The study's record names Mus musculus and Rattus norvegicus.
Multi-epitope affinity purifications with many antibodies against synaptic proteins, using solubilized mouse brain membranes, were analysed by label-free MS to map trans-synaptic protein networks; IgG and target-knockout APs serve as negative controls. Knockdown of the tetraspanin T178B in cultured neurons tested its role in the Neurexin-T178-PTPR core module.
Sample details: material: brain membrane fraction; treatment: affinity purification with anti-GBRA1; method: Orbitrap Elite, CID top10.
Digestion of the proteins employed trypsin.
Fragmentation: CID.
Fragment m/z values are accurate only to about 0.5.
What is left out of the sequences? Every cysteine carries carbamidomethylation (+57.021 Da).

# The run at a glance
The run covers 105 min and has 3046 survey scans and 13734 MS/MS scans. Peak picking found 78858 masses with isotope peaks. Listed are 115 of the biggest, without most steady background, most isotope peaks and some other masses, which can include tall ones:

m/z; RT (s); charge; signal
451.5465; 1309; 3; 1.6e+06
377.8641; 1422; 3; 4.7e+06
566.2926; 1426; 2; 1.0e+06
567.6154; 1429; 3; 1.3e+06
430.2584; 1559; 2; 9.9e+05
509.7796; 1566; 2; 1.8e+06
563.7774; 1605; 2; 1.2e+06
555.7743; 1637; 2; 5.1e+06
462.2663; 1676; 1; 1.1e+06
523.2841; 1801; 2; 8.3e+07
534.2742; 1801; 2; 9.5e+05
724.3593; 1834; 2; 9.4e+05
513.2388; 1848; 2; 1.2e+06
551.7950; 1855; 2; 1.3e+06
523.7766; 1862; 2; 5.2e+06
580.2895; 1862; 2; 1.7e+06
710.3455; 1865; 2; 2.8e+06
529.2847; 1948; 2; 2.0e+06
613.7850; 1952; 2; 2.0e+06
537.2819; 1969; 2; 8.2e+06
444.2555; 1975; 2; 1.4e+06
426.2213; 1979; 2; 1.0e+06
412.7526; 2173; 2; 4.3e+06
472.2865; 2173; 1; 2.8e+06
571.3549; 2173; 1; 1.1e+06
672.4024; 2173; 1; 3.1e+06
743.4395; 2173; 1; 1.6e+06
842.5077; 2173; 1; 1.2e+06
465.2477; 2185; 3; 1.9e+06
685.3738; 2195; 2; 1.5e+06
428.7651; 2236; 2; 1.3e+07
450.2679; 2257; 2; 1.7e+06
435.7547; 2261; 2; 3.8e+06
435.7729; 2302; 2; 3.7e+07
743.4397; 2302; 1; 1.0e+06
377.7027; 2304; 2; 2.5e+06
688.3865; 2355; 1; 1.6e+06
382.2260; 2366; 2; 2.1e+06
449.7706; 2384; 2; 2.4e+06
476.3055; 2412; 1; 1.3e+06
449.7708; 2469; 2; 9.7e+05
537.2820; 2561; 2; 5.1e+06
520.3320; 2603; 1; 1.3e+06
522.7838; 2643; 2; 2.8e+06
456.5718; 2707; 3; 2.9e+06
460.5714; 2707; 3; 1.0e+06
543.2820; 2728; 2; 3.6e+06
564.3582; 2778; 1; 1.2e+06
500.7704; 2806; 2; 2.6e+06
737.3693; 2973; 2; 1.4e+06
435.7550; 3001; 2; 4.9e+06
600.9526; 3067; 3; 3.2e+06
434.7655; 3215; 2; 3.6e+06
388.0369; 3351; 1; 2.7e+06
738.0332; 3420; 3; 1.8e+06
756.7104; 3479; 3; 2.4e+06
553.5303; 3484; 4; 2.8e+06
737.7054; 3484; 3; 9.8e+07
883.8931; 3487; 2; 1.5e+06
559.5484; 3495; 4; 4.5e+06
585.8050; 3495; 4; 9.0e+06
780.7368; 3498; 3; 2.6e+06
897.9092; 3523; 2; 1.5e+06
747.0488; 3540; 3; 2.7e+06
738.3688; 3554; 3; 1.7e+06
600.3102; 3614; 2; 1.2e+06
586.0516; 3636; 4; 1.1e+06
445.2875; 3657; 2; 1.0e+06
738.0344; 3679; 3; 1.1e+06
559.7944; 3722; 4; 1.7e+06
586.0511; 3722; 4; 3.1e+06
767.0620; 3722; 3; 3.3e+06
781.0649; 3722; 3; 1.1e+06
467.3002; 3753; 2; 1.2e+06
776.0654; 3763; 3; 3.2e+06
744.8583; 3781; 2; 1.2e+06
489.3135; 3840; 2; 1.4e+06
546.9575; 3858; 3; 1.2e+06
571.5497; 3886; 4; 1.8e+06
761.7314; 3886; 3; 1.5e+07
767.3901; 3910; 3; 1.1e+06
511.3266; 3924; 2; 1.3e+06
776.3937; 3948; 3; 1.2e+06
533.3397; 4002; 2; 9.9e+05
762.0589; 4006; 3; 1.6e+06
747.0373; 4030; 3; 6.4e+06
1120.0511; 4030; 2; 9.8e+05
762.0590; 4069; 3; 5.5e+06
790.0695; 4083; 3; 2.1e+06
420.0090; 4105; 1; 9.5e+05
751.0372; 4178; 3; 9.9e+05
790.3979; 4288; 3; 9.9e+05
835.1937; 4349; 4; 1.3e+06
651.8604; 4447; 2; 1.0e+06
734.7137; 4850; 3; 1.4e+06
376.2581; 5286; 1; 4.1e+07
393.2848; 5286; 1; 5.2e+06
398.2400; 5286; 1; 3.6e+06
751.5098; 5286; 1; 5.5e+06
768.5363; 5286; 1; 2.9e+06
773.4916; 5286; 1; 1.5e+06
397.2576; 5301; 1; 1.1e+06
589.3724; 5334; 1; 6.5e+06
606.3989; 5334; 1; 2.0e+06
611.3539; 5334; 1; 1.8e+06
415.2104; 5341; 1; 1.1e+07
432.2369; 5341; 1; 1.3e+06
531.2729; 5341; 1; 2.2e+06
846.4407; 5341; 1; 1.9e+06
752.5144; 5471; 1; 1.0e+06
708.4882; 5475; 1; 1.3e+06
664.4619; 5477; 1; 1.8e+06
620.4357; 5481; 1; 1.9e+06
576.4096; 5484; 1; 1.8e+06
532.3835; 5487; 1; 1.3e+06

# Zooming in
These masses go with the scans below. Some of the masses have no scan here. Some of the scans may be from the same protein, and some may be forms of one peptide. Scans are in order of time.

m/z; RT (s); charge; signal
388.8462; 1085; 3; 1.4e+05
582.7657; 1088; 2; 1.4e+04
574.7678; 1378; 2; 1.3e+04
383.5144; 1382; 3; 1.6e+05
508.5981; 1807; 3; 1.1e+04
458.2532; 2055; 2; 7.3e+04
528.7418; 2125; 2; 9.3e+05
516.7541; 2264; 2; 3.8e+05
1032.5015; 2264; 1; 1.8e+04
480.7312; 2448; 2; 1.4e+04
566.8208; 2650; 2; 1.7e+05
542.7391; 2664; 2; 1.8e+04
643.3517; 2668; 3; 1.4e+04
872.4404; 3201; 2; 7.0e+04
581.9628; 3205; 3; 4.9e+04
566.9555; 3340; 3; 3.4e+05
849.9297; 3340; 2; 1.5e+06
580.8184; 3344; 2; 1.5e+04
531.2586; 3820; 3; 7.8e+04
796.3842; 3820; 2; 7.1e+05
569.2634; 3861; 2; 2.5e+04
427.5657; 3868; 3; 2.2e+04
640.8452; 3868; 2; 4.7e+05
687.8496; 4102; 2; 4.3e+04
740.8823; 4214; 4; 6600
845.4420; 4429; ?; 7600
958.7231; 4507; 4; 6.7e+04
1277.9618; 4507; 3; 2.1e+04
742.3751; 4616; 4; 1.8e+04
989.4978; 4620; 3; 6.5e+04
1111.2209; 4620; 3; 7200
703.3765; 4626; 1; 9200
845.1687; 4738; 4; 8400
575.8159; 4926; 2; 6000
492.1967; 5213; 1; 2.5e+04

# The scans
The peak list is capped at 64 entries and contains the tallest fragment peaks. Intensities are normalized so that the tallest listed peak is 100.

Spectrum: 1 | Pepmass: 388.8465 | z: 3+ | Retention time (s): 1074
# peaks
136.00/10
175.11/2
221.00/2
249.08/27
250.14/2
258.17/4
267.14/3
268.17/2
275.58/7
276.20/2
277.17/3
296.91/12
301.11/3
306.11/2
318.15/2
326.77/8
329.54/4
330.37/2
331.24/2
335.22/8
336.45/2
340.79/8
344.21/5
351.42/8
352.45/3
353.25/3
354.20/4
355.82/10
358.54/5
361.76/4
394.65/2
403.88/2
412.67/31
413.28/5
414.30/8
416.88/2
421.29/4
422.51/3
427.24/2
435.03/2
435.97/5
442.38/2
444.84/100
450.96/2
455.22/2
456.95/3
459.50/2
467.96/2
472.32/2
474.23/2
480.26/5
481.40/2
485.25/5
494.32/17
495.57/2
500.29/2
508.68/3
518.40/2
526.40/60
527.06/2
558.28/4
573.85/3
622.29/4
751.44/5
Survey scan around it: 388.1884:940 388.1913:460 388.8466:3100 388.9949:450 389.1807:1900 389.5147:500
Assignments:
y3 +YM(+15.99)R: 485.25
y4 +H: 622.29
y5 +E: 751.44
y6^2 +H: 444.84
y6^3: 296.91
y7^2 +Y: 526.40
b2 +LY: 277.17
b3 +H: 414.30
b5^2 +EH: 340.79
a2: 249.08
imm(Y): 136.00
Top candidate: LYHEHYM(+15.99)R
P(correct): 0.99
From: LHFPL tetraspan subfamily member 4 protein (Lhfpl4, Q5U4E0)

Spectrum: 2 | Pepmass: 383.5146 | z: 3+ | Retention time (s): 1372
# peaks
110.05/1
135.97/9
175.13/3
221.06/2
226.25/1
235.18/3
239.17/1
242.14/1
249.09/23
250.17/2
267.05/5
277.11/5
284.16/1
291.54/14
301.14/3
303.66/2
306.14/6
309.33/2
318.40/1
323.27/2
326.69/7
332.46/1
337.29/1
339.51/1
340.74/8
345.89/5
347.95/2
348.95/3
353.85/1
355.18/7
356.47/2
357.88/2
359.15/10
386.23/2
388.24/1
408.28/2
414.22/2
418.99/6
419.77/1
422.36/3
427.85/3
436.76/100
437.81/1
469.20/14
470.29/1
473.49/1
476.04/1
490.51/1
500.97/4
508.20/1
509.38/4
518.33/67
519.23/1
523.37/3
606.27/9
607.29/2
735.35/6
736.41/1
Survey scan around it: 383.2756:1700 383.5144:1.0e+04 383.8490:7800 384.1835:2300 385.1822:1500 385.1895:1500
Compared with scan 1, this peptide measures about 16.00 Da lighter. Shared peaks include that scan's b2 and b5^2. Moved by the same mass, divided by the ion's charge: scan 1's y3 to 469.20, y4 to 606.27, y5 to 735.35, y6^2 to 436.76, y6^3 to 291.54.
Assignments:
y1 +R: 175.13
y2 +M: 306.14
y3 +Y: 469.20
y3^2: 235.18
y4 +H: 606.27
y5 +E: 735.35
y6^2 +H: 436.76
y6^3: 291.54
y7^2 +Y: 518.33
b2 +LY: 277.11
b5^2 +HEH: 340.74
b6^2 +Y: 422.36
y5-18^2: 359.15
y6-18^2: 427.85
y7-18^2: 509.38
a2: 249.09
imm(Y): 135.97
y3 isotope: 470.29
y4 isotope: 607.29
y5 isotope: 736.41
Top candidate: LYHEHYMR
P(correct): 0.99
From: LHFPL tetraspan subfamily member 4 protein (Lhfpl4, Q5U4E0)

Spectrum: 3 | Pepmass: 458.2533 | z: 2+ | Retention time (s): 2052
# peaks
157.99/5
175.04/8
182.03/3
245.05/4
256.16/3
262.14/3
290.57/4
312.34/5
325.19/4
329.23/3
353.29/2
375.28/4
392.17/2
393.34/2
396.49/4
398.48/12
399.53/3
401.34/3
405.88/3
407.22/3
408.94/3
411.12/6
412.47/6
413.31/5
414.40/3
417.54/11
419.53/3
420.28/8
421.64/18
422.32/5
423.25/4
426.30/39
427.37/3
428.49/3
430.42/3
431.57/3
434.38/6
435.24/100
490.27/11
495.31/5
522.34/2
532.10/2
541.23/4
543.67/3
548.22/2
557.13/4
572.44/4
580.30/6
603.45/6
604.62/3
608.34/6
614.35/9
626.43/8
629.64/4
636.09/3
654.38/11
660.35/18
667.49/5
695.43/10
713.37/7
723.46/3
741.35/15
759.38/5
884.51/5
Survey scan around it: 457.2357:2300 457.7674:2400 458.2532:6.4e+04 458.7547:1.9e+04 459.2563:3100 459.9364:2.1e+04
Assignments:
y1 +R: 175.04
y2 +S: 262.14
y3 +I: 375.28
y4 +D: 490.27
y5 +I: 603.45
y6 +R: 759.38
b3 +(+27.99)-QRI: 426.30
b4 +D: 541.23
b5 +I: 654.38
b6 +S: 741.35
b6-18: 723.46
a5: 626.43
a6: 713.37
b3 isotope: 427.37
y5 isotope: 604.62
Top candidate: (+27.99)-QRIDISR
P(correct): 0.85
Other contenders: other, probability 0.15
From: Glutamate receptor 1 (Gria1, P23818)

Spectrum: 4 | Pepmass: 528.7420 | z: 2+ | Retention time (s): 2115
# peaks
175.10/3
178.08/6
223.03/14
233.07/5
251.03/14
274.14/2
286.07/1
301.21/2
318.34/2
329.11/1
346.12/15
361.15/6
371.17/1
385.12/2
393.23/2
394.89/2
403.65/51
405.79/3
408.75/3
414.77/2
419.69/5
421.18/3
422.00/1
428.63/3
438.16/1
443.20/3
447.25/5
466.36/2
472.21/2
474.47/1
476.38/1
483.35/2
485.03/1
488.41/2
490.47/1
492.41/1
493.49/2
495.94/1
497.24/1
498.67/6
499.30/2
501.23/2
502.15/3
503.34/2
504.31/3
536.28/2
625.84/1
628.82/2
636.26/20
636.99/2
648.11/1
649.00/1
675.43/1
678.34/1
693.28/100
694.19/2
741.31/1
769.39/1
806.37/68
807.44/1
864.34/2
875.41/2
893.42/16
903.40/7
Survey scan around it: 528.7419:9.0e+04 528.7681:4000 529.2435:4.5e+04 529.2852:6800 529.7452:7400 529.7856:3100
Assignments:
y1 +R: 175.10
y3 +SV: 361.15
y5 +DC: 636.26
y6 +G: 693.28
y7 +L: 806.37
y7^2: 403.65
y8 +S: 893.42
y8^2: 447.25
b2 +YS: 251.03
b4 +LG: 421.18
y8-18: 875.41
b2-18: 233.07
b3-18: 346.12
a2: 223.03
y6 isotope: 694.19
y7 isotope: 807.44
Top candidate: YSLGDCSVR
P(correct): 0.99
From: LHFPL tetraspan subfamily member 4 protein (Lhfpl4, Q5U4E0)

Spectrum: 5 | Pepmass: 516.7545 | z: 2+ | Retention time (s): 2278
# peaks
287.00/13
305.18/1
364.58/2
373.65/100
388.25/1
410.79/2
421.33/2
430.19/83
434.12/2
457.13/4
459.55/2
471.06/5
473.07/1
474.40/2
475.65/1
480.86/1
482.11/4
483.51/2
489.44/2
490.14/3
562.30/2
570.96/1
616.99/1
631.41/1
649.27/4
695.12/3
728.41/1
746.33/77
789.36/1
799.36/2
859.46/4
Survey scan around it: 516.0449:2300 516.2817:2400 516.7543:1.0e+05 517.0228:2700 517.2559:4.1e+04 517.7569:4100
Assignments:
y3 +ASK: 305.18
y4 +E: 434.12
y6 +SQ: 649.27
y7 +P: 746.33
y7^2: 373.65
y8 +L: 859.46
y8^2: 430.19
b2 +(+42.01)-ML: 287.00
b4 +PS: 471.06
b7 +QEA: 799.36
y8-18^2: 421.33
Top candidate: (+42.01)-MLPSQEASK
P(correct): 0.99
From: LHFPL tetraspan subfamily member 4 protein (Lhfpl4, Q5U4E0)

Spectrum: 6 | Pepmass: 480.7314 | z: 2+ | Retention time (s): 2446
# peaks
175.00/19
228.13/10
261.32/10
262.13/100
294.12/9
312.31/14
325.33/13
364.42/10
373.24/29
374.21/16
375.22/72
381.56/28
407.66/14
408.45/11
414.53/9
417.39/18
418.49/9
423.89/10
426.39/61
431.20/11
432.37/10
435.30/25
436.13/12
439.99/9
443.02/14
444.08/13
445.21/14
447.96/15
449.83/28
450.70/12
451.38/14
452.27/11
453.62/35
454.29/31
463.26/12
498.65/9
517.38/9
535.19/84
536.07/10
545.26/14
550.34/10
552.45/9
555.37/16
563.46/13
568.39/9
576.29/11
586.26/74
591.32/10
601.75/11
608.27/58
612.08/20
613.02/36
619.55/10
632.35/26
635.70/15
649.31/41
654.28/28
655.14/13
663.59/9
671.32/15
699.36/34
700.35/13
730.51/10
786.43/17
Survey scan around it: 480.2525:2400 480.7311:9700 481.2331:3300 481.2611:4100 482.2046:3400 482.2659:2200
Assignments:
y1 +R: 175.00
y2 +S: 262.13
y3 +L: 375.22
y4 +C: 535.19
y5 +N: 649.31
y5^2: 325.33
b5: 586.26
b6 +L: 699.36
b7 +S: 786.43
b3-18: 294.12
y4 isotope: 536.07
b6 isotope: 700.35
Top candidate: (-17.03)-QSLNCLSR
P(correct): 0.99
From: Glutathione S-transferase LANCL1 (Lancl1, O89112)

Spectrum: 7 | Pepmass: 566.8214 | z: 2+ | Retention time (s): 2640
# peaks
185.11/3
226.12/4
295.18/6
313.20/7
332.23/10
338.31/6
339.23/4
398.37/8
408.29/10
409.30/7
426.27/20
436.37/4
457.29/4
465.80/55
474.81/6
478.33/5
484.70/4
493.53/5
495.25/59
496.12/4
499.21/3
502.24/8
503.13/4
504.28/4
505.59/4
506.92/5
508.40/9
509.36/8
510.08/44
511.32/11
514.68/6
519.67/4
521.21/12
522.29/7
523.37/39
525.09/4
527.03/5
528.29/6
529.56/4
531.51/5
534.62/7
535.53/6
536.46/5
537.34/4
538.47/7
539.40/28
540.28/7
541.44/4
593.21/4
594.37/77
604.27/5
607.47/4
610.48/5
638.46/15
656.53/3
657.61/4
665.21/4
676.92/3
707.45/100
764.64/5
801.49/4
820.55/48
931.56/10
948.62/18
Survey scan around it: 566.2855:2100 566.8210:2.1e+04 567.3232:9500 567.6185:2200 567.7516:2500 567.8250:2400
Assignments:
y3 +NAK: 332.23
y4 +Y: 495.25
y5 +V: 594.37
y6 +L: 707.45
y7 +L: 820.55
y8 +Q: 948.62
y8^2: 474.81
y9^2 +P: 523.37
b2 +SP: 185.11
b3 +Q: 313.20
b4 +L: 426.27
b5 +L: 539.40
b6 +V: 638.46
b7 +Y: 801.49
y4-17: 478.33
y8-17: 931.56
b3-18: 295.18
b4-18: 408.29
b5-18: 521.21
a4: 398.37
a6: 610.48
y4 isotope: 496.12
b5 isotope: 540.28
Top candidate: SPQLLVYNAK
P(correct): 0.99
From: Igk protein (Igk, I6L978)

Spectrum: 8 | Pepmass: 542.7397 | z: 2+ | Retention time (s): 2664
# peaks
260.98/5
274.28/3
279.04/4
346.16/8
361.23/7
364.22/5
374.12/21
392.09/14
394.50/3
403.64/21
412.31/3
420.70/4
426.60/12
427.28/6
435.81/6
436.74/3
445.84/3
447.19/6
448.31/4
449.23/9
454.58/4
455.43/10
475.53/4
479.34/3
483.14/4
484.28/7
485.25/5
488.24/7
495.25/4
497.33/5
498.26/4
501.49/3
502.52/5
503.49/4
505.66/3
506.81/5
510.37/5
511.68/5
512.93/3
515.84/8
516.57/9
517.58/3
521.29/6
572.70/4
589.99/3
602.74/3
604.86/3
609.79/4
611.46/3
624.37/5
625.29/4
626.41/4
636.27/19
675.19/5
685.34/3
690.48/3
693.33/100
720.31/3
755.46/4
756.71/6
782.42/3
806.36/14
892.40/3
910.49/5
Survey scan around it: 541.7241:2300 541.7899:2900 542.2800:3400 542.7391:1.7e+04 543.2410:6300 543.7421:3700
Against scan 4, the neutral mass is about 28.00 Da heavier. The peaks in common include that scan's y3, y5, y6, y7 and y7^2. Shifted by that mass: that scan's b2 to 279.04, b4 to 449.23.
Assignments:
y2 +VR: 274.28
y3 +S: 361.23
y4 +C: 521.29
y5 +D: 636.27
y6 +G: 693.33
y7 +L: 806.36
y7^2: 403.64
b2 +(+27.99)-YS: 279.04
b3 +L: 392.09
b4 +G: 449.23
b3-18: 374.12
b8-18: 892.40
a3: 364.22
Top candidate: (+27.99)-YSLGDCSVR
P(correct): 0.75
Other contenders: YS(+27.99)LGDCSVR, probability 0.15
The site of the modification is ambiguous.
From: LHFPL tetraspan subfamily member 4 protein (Lhfpl4, Q5U4E0)

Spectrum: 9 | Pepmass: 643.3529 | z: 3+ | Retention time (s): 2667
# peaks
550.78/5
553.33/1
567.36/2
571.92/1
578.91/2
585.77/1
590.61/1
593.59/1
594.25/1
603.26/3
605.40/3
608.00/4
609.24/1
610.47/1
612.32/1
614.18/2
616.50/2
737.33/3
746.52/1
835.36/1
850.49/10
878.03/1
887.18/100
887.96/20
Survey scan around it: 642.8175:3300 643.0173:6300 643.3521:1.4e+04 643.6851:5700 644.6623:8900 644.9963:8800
Assignments: no assignments
Top candidate: not identified

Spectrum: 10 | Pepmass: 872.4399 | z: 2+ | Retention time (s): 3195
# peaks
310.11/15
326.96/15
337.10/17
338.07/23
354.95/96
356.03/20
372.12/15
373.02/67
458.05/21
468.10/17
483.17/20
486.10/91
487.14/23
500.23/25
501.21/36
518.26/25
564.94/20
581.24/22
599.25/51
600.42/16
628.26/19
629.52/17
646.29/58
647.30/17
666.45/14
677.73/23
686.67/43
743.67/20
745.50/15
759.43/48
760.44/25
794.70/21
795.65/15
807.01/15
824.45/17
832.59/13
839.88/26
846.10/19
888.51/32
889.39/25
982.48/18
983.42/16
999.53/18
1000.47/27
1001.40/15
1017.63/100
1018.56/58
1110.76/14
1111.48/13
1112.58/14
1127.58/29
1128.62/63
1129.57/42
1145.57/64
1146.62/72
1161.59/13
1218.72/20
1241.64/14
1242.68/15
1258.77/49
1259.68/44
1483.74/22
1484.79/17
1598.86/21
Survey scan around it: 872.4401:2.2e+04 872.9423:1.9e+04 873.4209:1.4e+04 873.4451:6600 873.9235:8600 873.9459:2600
Assignments:
y4: 518.26
y5 +K: 646.29
y6 +L: 759.43
y7 +E: 888.51
y8 +E: 1017.63
y9 +Q: 1145.57
y10 +L: 1258.77
y11^2 +L: 686.67
y13^2 +TD: 794.70
b3 +(+27.99)-QTD: 373.02
b4 +L: 486.10
b5 +L: 599.25
b12: 1483.74
y3-18: 372.12
y4-17: 501.21
y5-18: 628.26
y8-18: 999.53
y8-17: 1000.47
y9-18: 1127.58
y10-17: 1241.64
b4-18: 468.10
b5-18: 581.24
y4-18 or y8-18^2: 500.23
b4 isotope: 487.14
b5 isotope: 600.42
y5 isotope: 647.30
y6 isotope: 760.44
y8-17 isotope: 1001.40
y8 isotope: 1018.56
y10 isotope: 1259.68
b12 isotope: 1484.79
Top candidate: (+27.99)-QTDLLQEELKQENK
P(correct): 0.90
From: LHFPL tetraspan subfamily member 4 protein (Lhfpl4, Q5U4E0)

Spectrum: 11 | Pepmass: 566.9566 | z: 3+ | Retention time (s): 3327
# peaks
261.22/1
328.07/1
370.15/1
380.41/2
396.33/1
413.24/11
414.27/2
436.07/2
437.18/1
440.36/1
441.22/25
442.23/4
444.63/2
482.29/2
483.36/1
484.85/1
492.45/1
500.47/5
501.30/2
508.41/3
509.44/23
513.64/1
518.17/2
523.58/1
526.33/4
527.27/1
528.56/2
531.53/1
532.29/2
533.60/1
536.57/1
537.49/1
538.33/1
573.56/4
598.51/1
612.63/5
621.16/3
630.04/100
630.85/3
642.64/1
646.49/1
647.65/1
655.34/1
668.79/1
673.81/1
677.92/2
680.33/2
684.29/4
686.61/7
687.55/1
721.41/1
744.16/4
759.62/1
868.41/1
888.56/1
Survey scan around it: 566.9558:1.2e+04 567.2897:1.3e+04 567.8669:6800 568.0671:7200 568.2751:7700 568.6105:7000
Compared with scan 10, this peptide measures about 45.02 Da lighter. The peaks in common include scan 10's y4 and y11^2. Shifted by that mass: that scan's b4 to 441.22.
Assignments:
y4: 518.17
y8^2: 509.44
y9^2 +Q: 573.56
y10^2 +L: 630.04
y11^2 +L: 686.61
y12^2 +D: 744.16
b4: 441.22
a4: 413.24
a5: 526.33
b4 isotope: 442.23
Top candidate: (-17.03)-QTDLLQEELKQENK
P(correct): 0.99
From: LHFPL tetraspan subfamily member 4 protein (Lhfpl4, Q5U4E0)

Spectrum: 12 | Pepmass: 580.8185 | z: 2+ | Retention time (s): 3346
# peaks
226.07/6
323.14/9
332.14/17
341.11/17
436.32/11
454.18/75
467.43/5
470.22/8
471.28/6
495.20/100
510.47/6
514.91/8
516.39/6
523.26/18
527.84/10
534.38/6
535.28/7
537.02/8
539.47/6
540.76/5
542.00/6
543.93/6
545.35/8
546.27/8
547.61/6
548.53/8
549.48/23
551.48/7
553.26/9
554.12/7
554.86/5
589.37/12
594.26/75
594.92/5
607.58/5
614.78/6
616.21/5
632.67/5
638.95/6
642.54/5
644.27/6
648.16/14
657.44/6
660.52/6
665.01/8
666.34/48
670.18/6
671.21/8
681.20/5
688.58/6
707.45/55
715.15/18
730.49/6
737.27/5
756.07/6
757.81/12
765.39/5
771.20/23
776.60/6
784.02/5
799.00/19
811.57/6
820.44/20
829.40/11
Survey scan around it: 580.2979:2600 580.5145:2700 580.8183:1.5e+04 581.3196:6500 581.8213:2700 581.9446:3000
Compared with scan 7, the neutral mass is about 27.99 Da heavier. Recurring here: scan 7's y3, y4, y5, y6, y7 and y9^2. Shifted by that mass: that scan's b3 to 341.11, b4 to 454.18, b6 to 666.34, b7 to 829.40.
Assignments:
y3 +NAK: 332.14
y4 +Y: 495.20
y5 +V: 594.26
y6 +L: 707.45
y7 +L: 820.44
y9^2 +PQ: 523.26
b3 +(+27.99)-SPQ: 341.11
b4 +L: 454.18
b6 +LV: 666.34
b7 +Y: 829.40
b3-18: 323.14
b4-18: 436.32
Top candidate: (+27.99)-SPQLLVYNAK
P(correct): 0.65
Other contenders: S(+27.99)PQLLVYNAK, probability 0.25
The site of the modification is ambiguous.
From: Igk protein (Igk, I6L978)

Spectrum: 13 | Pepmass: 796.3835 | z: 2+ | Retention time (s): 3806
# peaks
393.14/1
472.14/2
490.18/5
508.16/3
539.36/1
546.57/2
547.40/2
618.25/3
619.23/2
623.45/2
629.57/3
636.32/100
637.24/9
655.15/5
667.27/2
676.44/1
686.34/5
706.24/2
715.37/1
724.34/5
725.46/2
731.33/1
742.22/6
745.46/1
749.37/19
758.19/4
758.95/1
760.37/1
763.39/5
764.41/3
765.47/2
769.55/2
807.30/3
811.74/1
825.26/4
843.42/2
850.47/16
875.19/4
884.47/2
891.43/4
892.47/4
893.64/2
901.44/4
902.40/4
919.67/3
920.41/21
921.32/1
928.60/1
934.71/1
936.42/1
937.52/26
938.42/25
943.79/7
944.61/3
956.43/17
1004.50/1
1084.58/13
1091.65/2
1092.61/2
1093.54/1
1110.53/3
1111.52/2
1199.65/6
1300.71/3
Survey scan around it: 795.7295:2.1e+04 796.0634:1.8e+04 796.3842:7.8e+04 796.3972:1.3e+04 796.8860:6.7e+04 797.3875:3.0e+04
Assignments:
y6: 636.32
y7 +I: 749.37
y8 +T: 850.47
y9 +S: 937.52
y10 +F: 1084.58
y12 +TD: 1300.71
b5: 508.16
b6 +F: 655.15
b7 +S: 742.22
b8 +T: 843.42
b9 +I: 956.43
y6-18: 618.25
y9-17: 920.41
b5-18: 490.18
b8-18: 825.26
y9-17 isotope: 921.32
Top candidate: GSFTDFSTIPSSAFK
P(correct): 0.99
From: LHFPL tetraspan subfamily member 4 protein (Lhfpl4, Q5U4E0)

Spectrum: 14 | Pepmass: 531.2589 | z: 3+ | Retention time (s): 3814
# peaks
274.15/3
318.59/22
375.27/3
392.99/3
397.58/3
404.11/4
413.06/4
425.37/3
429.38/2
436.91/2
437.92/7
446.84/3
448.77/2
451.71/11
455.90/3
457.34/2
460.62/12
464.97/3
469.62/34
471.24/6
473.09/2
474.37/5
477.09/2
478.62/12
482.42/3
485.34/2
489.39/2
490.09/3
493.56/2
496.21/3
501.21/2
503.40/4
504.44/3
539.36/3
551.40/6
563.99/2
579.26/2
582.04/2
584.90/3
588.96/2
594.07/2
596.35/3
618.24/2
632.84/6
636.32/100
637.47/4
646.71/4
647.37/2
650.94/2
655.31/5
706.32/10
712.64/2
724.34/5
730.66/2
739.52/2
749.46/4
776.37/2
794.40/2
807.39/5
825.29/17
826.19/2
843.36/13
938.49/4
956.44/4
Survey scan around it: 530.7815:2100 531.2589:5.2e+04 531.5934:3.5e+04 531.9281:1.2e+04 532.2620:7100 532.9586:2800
Same neutral mass as scan 13, in a different charge state and at about the same time. The peaks in common include that scan's b6, b8, b9, y6 and y7.
Assignments:
y5: 539.36
y6 +P: 636.32
y6^2: 318.59
y7 +I: 749.46
y9^2 +ST: 469.62
y12^2 +TDF: 650.94
b6: 655.31
b8 +ST: 843.36
b9 +I: 956.44
b9^2: 478.62
b3-18: 274.15
b8-18: 825.29
y9-18^2 or y9-17^2: 460.62
y6 isotope: 637.47
b8-18 isotope: 826.19
Top candidate: GSFTDFSTIPSSAFK
P(correct): 0.99
From: LHFPL tetraspan subfamily member 4 protein (Lhfpl4, Q5U4E0)

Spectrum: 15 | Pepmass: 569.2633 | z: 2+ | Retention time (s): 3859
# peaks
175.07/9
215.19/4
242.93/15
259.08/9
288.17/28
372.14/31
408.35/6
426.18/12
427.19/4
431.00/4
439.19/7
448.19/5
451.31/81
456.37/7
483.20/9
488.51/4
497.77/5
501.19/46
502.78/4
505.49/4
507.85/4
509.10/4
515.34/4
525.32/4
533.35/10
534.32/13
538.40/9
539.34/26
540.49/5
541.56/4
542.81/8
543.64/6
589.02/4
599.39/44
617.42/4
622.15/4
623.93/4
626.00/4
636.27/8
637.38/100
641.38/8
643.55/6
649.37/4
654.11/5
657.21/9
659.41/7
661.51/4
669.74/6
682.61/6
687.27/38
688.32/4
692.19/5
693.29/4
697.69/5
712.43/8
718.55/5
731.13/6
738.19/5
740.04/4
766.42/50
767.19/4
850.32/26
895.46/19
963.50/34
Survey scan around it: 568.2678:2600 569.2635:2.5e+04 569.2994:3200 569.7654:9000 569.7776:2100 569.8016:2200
Assignments:
y1 +R: 175.07
y2 +I: 288.17
y3 +Y: 451.31
y4 +W: 637.38
y5 +E: 766.42
y6 +E: 895.46
y6^2: 448.19
y7^2 +V: 497.77
b2 +(+27.99)-DV: 242.93
b3 +E: 372.14
b4 +E: 501.19
b5 +W: 687.27
b6 +Y: 850.32
b7 +I: 963.50
b4-18: 483.20
a2: 215.19
b5 isotope: 688.32
Top candidate: (+27.99)-DVEEWYIR
P(correct): 0.90

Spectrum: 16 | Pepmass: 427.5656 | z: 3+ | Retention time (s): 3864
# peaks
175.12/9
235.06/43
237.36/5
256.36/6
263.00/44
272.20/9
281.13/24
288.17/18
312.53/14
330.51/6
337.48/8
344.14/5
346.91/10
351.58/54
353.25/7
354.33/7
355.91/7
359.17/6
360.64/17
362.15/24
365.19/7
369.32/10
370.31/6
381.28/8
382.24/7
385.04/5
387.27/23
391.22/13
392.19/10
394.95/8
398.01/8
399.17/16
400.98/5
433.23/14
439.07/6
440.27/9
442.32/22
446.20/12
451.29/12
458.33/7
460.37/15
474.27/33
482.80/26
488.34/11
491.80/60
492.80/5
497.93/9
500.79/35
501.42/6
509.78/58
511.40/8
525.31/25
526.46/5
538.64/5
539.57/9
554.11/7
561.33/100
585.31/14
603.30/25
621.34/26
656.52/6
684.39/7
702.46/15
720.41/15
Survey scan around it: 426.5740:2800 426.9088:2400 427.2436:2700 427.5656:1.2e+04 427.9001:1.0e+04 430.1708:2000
Assignments:
y1 +R: 175.12
y2 +L: 288.17
y3 +V: 387.27
y4 +S: 474.27
y5 +S: 561.33
y5^2: 281.13
y7^2 +TV: 381.28
y9^2 +GT: 460.37
y10^2 +V: 509.78
b2 +DF: 263.00
b3 +V: 362.15
b6 +GTT: 621.34
b7 +V: 720.41
b7^2: 360.64
b3-18: 344.14
b6-18: 603.30
b7-18^2: 351.58
b10-18^2: 488.34
a2: 235.06
a4: 391.22
Top candidate: DFVGTTVSSVLR
P(correct): 0.99
From: LHFPL tetraspan subfamily member 4 protein (Lhfpl4, Q5U4E0)

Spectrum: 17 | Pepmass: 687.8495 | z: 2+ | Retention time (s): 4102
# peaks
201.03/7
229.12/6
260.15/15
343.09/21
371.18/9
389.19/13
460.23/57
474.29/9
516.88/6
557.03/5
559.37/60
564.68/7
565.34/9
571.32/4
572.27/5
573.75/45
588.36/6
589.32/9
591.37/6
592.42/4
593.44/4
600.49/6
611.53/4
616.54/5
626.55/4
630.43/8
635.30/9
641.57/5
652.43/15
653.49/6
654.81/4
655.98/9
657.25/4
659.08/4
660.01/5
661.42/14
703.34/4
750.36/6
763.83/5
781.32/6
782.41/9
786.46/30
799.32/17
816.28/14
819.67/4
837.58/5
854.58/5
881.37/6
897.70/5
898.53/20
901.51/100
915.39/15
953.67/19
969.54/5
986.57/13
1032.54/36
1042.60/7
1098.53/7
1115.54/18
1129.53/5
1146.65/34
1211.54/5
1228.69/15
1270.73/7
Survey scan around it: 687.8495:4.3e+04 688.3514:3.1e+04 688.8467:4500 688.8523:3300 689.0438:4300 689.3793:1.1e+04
Assignments:
y2 +LK: 260.15
y3 +E: 389.19
y5 +LG: 559.37
y8 +ENV: 901.51
y10 +MN: 1146.65
y10^2: 573.75
b2 +VE: 229.12
b4 +MN: 474.29
b7 +ENV: 816.28
b9 +LG: 986.57
b10 +E: 1115.54
b11 +L: 1228.69
y3-18: 371.18
y6-17: 641.57
y10-17: 1129.53
b7-17: 799.32
b9-17: 969.54
b10-17: 1098.53
b11-17: 1211.54
a2: 201.03
Top candidate: VEMNENVLGELK
P(correct): 0.80
Other contenders: other, probability 0.20
From: Ectopic P granules protein 5 homolog (Epg5, Q80TA9), if the peptide is right

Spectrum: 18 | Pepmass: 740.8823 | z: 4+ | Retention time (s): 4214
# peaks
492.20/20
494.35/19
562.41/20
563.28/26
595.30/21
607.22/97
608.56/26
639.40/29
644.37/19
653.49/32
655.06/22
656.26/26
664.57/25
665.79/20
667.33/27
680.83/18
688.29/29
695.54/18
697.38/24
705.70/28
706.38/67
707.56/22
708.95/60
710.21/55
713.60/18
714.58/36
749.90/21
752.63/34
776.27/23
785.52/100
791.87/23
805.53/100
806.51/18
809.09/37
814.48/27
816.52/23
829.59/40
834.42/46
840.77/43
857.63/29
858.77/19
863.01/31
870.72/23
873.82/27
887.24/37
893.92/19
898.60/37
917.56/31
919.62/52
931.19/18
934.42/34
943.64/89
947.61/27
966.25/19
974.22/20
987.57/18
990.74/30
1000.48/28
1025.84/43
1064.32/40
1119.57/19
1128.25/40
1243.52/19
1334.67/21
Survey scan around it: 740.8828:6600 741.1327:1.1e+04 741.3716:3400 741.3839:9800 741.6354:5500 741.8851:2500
Assignments:
y4: 492.20
y5 +D: 607.22
y6 +V: 706.38
y7 +Q: 834.42
y12^2: 752.63
y15^2 +QTK: 931.19
b14^2: 887.24
b15^2 +L: 943.64
b16^2 +L: 1000.48
b17^2 +Q: 1064.32
b18^2 +Q: 1128.25
y6-18: 688.29
b8 or y16^2: 987.57
y6 isotope: 707.56
Top candidate: FLEQQNQVLQTKWELLQQVDTS(+27.99)TR
P(correct): 0.45
Other contenders: FLEQQNQVLQTKWELLQQVDT(+27.99)STR, probability 0.20; FLEQQNQVLQTKWELLQQVDTST(+27.99)R, probability 0.20
The site of the modification is ambiguous.
From: Keratin, type II cytoskeletal 1 (KRT1, P04264, Homo sapiens) (or a close relative), a common contaminant

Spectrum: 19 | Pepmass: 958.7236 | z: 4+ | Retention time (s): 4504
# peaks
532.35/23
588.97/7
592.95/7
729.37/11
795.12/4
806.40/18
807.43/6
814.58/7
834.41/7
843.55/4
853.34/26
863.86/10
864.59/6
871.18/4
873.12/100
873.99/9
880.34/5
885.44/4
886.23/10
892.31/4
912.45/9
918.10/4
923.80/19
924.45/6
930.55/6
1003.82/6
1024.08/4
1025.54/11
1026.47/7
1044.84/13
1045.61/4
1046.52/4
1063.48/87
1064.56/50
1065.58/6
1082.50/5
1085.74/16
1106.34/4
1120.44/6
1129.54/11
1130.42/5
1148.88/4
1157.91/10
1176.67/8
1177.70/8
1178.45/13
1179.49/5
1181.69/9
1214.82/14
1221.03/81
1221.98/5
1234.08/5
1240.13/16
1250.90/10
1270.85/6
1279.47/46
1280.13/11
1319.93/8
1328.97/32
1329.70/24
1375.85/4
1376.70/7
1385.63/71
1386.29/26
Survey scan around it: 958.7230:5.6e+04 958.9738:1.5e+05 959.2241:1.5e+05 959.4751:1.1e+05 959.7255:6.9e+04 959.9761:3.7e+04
Assignments:
y8: 806.40
y10 +PC: 1063.48
y10^2: 532.35
y11 +L: 1176.67
y11^2: 588.97
y21^2: 1044.84
b13: 1376.70
b16^2 +VLR: 873.12
b21^2: 1085.74
b22^2 +S: 1129.54
b23^2 +G: 1157.91
b24^2 +W: 1250.90
b25^2 +G: 1279.47
b25^3: 853.34
b26^2 +V: 1328.97
b26^3: 886.23
b27^2 +L: 1385.63
b35^3: 1221.03
y8 isotope: 807.43
y10 isotope: 1064.56
y11 isotope: 1177.70
Top candidate: (-17.03)-QENKDFVGTTVSSVLRPGGDVSGWGVLPCPVAHTQGP
P(correct): 0.90
From: LHFPL tetraspan subfamily member 4 protein (Lhfpl4, Q5U4E0)

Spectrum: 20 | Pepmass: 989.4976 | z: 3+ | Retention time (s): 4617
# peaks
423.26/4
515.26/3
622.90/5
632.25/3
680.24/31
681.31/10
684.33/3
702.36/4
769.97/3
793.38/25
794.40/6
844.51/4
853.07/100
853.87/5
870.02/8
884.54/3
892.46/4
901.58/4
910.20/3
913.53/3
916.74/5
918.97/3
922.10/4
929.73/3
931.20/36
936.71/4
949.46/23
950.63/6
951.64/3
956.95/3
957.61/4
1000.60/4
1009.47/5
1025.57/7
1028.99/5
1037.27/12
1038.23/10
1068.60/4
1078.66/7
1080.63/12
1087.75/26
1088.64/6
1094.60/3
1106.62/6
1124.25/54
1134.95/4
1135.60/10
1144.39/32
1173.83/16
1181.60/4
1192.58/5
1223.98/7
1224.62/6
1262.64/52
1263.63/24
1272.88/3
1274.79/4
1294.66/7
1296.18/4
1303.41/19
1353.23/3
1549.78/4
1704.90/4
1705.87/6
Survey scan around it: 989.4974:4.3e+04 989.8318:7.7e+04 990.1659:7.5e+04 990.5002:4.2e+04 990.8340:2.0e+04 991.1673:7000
Assignments:
y4: 423.26
y6 +PC: 680.24
y7 +L: 793.38
y8 +V: 892.46
y9 +G: 949.46
y10 +W: 1135.60
y17: 1704.90
y17^2: 853.07
y18^2 +R: 931.20
y20^2 +VL: 1037.27
y21^2 +S: 1080.63
y22^2 +S: 1124.25
y23^2 +V: 1173.83
y25^2 +TT: 1274.79
y26^2 +G: 1303.41
b11: 1106.62
b12 +R: 1262.64
b20^2: 1009.47
b22^2 +GV: 1087.75
b23^2 +L: 1144.39
b7-18: 702.36
y6 isotope: 681.31
y7 isotope: 794.40
y9 isotope: 950.63
b12 isotope: 1263.63
y17 isotope: 1705.87
Top candidate: DFVGTTVSSVLRPGGDVSGWGVLPCPVAH
P(correct): 0.99
From: LHFPL tetraspan subfamily member 4 protein (Lhfpl4, Q5U4E0)

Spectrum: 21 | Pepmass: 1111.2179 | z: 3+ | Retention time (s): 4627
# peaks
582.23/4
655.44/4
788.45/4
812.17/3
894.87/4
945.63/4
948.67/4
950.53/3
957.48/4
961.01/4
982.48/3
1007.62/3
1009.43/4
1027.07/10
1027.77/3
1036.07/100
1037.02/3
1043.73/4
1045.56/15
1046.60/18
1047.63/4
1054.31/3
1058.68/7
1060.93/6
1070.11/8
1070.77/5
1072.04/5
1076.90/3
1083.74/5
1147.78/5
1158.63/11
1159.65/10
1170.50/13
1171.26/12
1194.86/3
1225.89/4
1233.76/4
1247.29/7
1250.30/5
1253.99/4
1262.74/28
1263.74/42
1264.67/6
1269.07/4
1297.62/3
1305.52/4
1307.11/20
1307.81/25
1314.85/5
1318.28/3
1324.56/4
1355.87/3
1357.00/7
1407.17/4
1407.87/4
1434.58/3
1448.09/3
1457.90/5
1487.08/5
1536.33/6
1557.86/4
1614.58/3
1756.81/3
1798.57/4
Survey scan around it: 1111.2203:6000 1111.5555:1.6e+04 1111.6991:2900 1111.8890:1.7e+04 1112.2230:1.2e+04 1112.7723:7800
Assignments:
y8: 788.45
y9 +C: 948.67
y10 +P: 1045.56
y11 +L: 1158.63
y13 +GV: 1314.85
y15 +GW: 1557.86
y23^2: 1170.50
y26^2 +SSV: 1307.11
b12: 1262.74
Top candidate: DFVGTTVSSVLRPGGDVSGWGVLPCPVAHT(-18.01)QGP
P(correct): 0.35
Other contenders: other, probability 0.65
From: LHFPL tetraspan subfamily member 4 protein (Lhfpl4, Q5U4E0), if the peptide is right

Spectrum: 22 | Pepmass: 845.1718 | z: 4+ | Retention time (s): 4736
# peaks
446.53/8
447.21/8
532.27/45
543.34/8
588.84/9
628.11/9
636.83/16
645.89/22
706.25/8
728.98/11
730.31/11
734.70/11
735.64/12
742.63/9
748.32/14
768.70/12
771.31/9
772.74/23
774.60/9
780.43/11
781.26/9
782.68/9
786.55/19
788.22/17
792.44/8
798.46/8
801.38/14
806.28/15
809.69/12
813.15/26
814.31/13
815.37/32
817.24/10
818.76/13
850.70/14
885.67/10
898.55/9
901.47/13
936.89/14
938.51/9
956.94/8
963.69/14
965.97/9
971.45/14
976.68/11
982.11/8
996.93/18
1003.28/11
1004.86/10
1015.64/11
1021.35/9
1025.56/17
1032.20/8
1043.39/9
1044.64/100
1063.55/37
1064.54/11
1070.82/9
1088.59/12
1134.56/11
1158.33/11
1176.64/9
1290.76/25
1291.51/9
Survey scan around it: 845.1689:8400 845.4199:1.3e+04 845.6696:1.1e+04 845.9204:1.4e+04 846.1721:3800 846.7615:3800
Assignments:
y8: 806.28
y10 +PC: 1063.55
y10^2: 532.27
y11 +L: 1176.64
y21^2: 1044.64
b4: 447.21
b7 +TTV: 748.32
b10 +SSV: 1021.35
b11 +L: 1134.56
b12 +R: 1290.76
b12^2: 645.89
b23^2: 1158.33
b7-18: 730.31
y10 isotope: 1064.54
Top candidate: (+27.99)-DFVGTTVSSVLRPGGDVSGWGVLPCPVAHTQGP
P(correct): 0.25
Other contenders: other, probability 0.75
From: LHFPL tetraspan subfamily member 4 protein (Lhfpl4, Q5U4E0), if the peptide is right

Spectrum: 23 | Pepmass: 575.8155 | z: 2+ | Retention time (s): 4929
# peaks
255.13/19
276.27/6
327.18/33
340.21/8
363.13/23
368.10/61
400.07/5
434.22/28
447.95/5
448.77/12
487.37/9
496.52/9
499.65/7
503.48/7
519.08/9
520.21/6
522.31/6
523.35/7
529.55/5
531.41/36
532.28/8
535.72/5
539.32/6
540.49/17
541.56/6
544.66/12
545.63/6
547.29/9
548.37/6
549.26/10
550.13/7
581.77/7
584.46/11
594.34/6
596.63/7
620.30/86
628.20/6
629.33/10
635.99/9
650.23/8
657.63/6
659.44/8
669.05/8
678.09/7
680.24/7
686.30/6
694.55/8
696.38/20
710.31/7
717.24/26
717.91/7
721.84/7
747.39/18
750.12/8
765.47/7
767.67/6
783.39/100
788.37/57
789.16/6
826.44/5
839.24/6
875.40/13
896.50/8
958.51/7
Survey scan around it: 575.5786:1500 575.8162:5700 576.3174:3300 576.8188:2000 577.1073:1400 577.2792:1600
Assignments: no assignments
Top candidate: unknown

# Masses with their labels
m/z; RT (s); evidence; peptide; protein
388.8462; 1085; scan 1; LYHEHYM(+15.99)R; Lhfpl4
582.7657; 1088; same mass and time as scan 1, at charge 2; LYHEHYM(+15.99)R; Lhfpl4
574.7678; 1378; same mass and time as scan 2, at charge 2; LYHEHYMR; Lhfpl4
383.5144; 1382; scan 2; LYHEHYMR; Lhfpl4
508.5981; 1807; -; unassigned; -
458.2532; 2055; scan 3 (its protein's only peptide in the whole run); (+27.99)-QRIDISR; Gria1 (rests on one peptide)
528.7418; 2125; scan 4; YSLGDCSVR; Lhfpl4
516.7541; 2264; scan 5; (+42.01)-MLPSQEASK; Lhfpl4
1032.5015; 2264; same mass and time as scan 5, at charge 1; (+42.01)-MLPSQEASK; Lhfpl4
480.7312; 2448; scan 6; (-17.03)-QSLNCLSR; Lancl1
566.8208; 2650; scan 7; SPQLLVYNAK; Igk
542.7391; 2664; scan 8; (+27.99)-YSLGDCSVR (site uncertain); Lhfpl4
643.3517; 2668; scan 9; unassigned; -
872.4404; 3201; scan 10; (+27.99)-QTDLLQEELKQENK; Lhfpl4
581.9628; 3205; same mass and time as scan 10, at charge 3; (+27.99)-QTDLLQEELKQENK; Lhfpl4
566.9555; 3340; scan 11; (-17.03)-QTDLLQEELKQENK; Lhfpl4
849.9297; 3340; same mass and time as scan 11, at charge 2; (-17.03)-QTDLLQEELKQENK; Lhfpl4
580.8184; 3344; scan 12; (+27.99)-SPQLLVYNAK (site uncertain); Igk
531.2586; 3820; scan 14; GSFTDFSTIPSSAFK; Lhfpl4
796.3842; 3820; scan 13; GSFTDFSTIPSSAFK; Lhfpl4
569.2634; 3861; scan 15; (+27.99)-DVEEWYIR; -
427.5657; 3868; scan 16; DFVGTTVSSVLR; Lhfpl4
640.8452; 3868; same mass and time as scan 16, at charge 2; DFVGTTVSSVLR; Lhfpl4
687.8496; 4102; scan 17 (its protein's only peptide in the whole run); VEMNENVLGELK (uncertain); Epg5, if the peptide is right (rests on one peptide)
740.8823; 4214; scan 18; FLEQQNQVLQTKWELLQQVDTS(+27.99)TR (site uncertain); KRT1 of Homo sapiens (or a close relative), a contaminant
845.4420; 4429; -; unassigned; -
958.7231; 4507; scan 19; (-17.03)-QENKDFVGTTVSSVLRPGGDVSGWGVLPCPVAHTQGP; Lhfpl4
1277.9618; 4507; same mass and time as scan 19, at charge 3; (-17.03)-QENKDFVGTTVSSVLRPGGDVSGWGVLPCPVAHTQGP; Lhfpl4
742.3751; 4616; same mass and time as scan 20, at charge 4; DFVGTTVSSVLRPGGDVSGWGVLPCPVAH; Lhfpl4
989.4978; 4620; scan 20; DFVGTTVSSVLRPGGDVSGWGVLPCPVAH; Lhfpl4
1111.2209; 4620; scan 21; DFVGTTVSSVLRPGGDVSGWGVLPCPVAHT(-18.01)QGP (only a guess); Lhfpl4, if the peptide is right
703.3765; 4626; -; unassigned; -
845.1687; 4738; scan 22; (+27.99)-DFVGTTVSSVLRPGGDVSGWGVLPCPVAHTQGP (only a guess); Lhfpl4, if the peptide is right
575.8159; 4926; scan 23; unassigned; -
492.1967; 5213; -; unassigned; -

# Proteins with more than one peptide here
- Scans 1, 2, 4, 5, 8, 10, 11, 13, 14, 16, 19 and 20: 8 peptides of LHFPL tetraspan subfamily member 4 protein (Lhfpl4, Q5U4E0). These scans cover residues 1-17, 79-93, 166-174 and 201-247 of its 247 residues. Scans 21 and 22 may belong here too.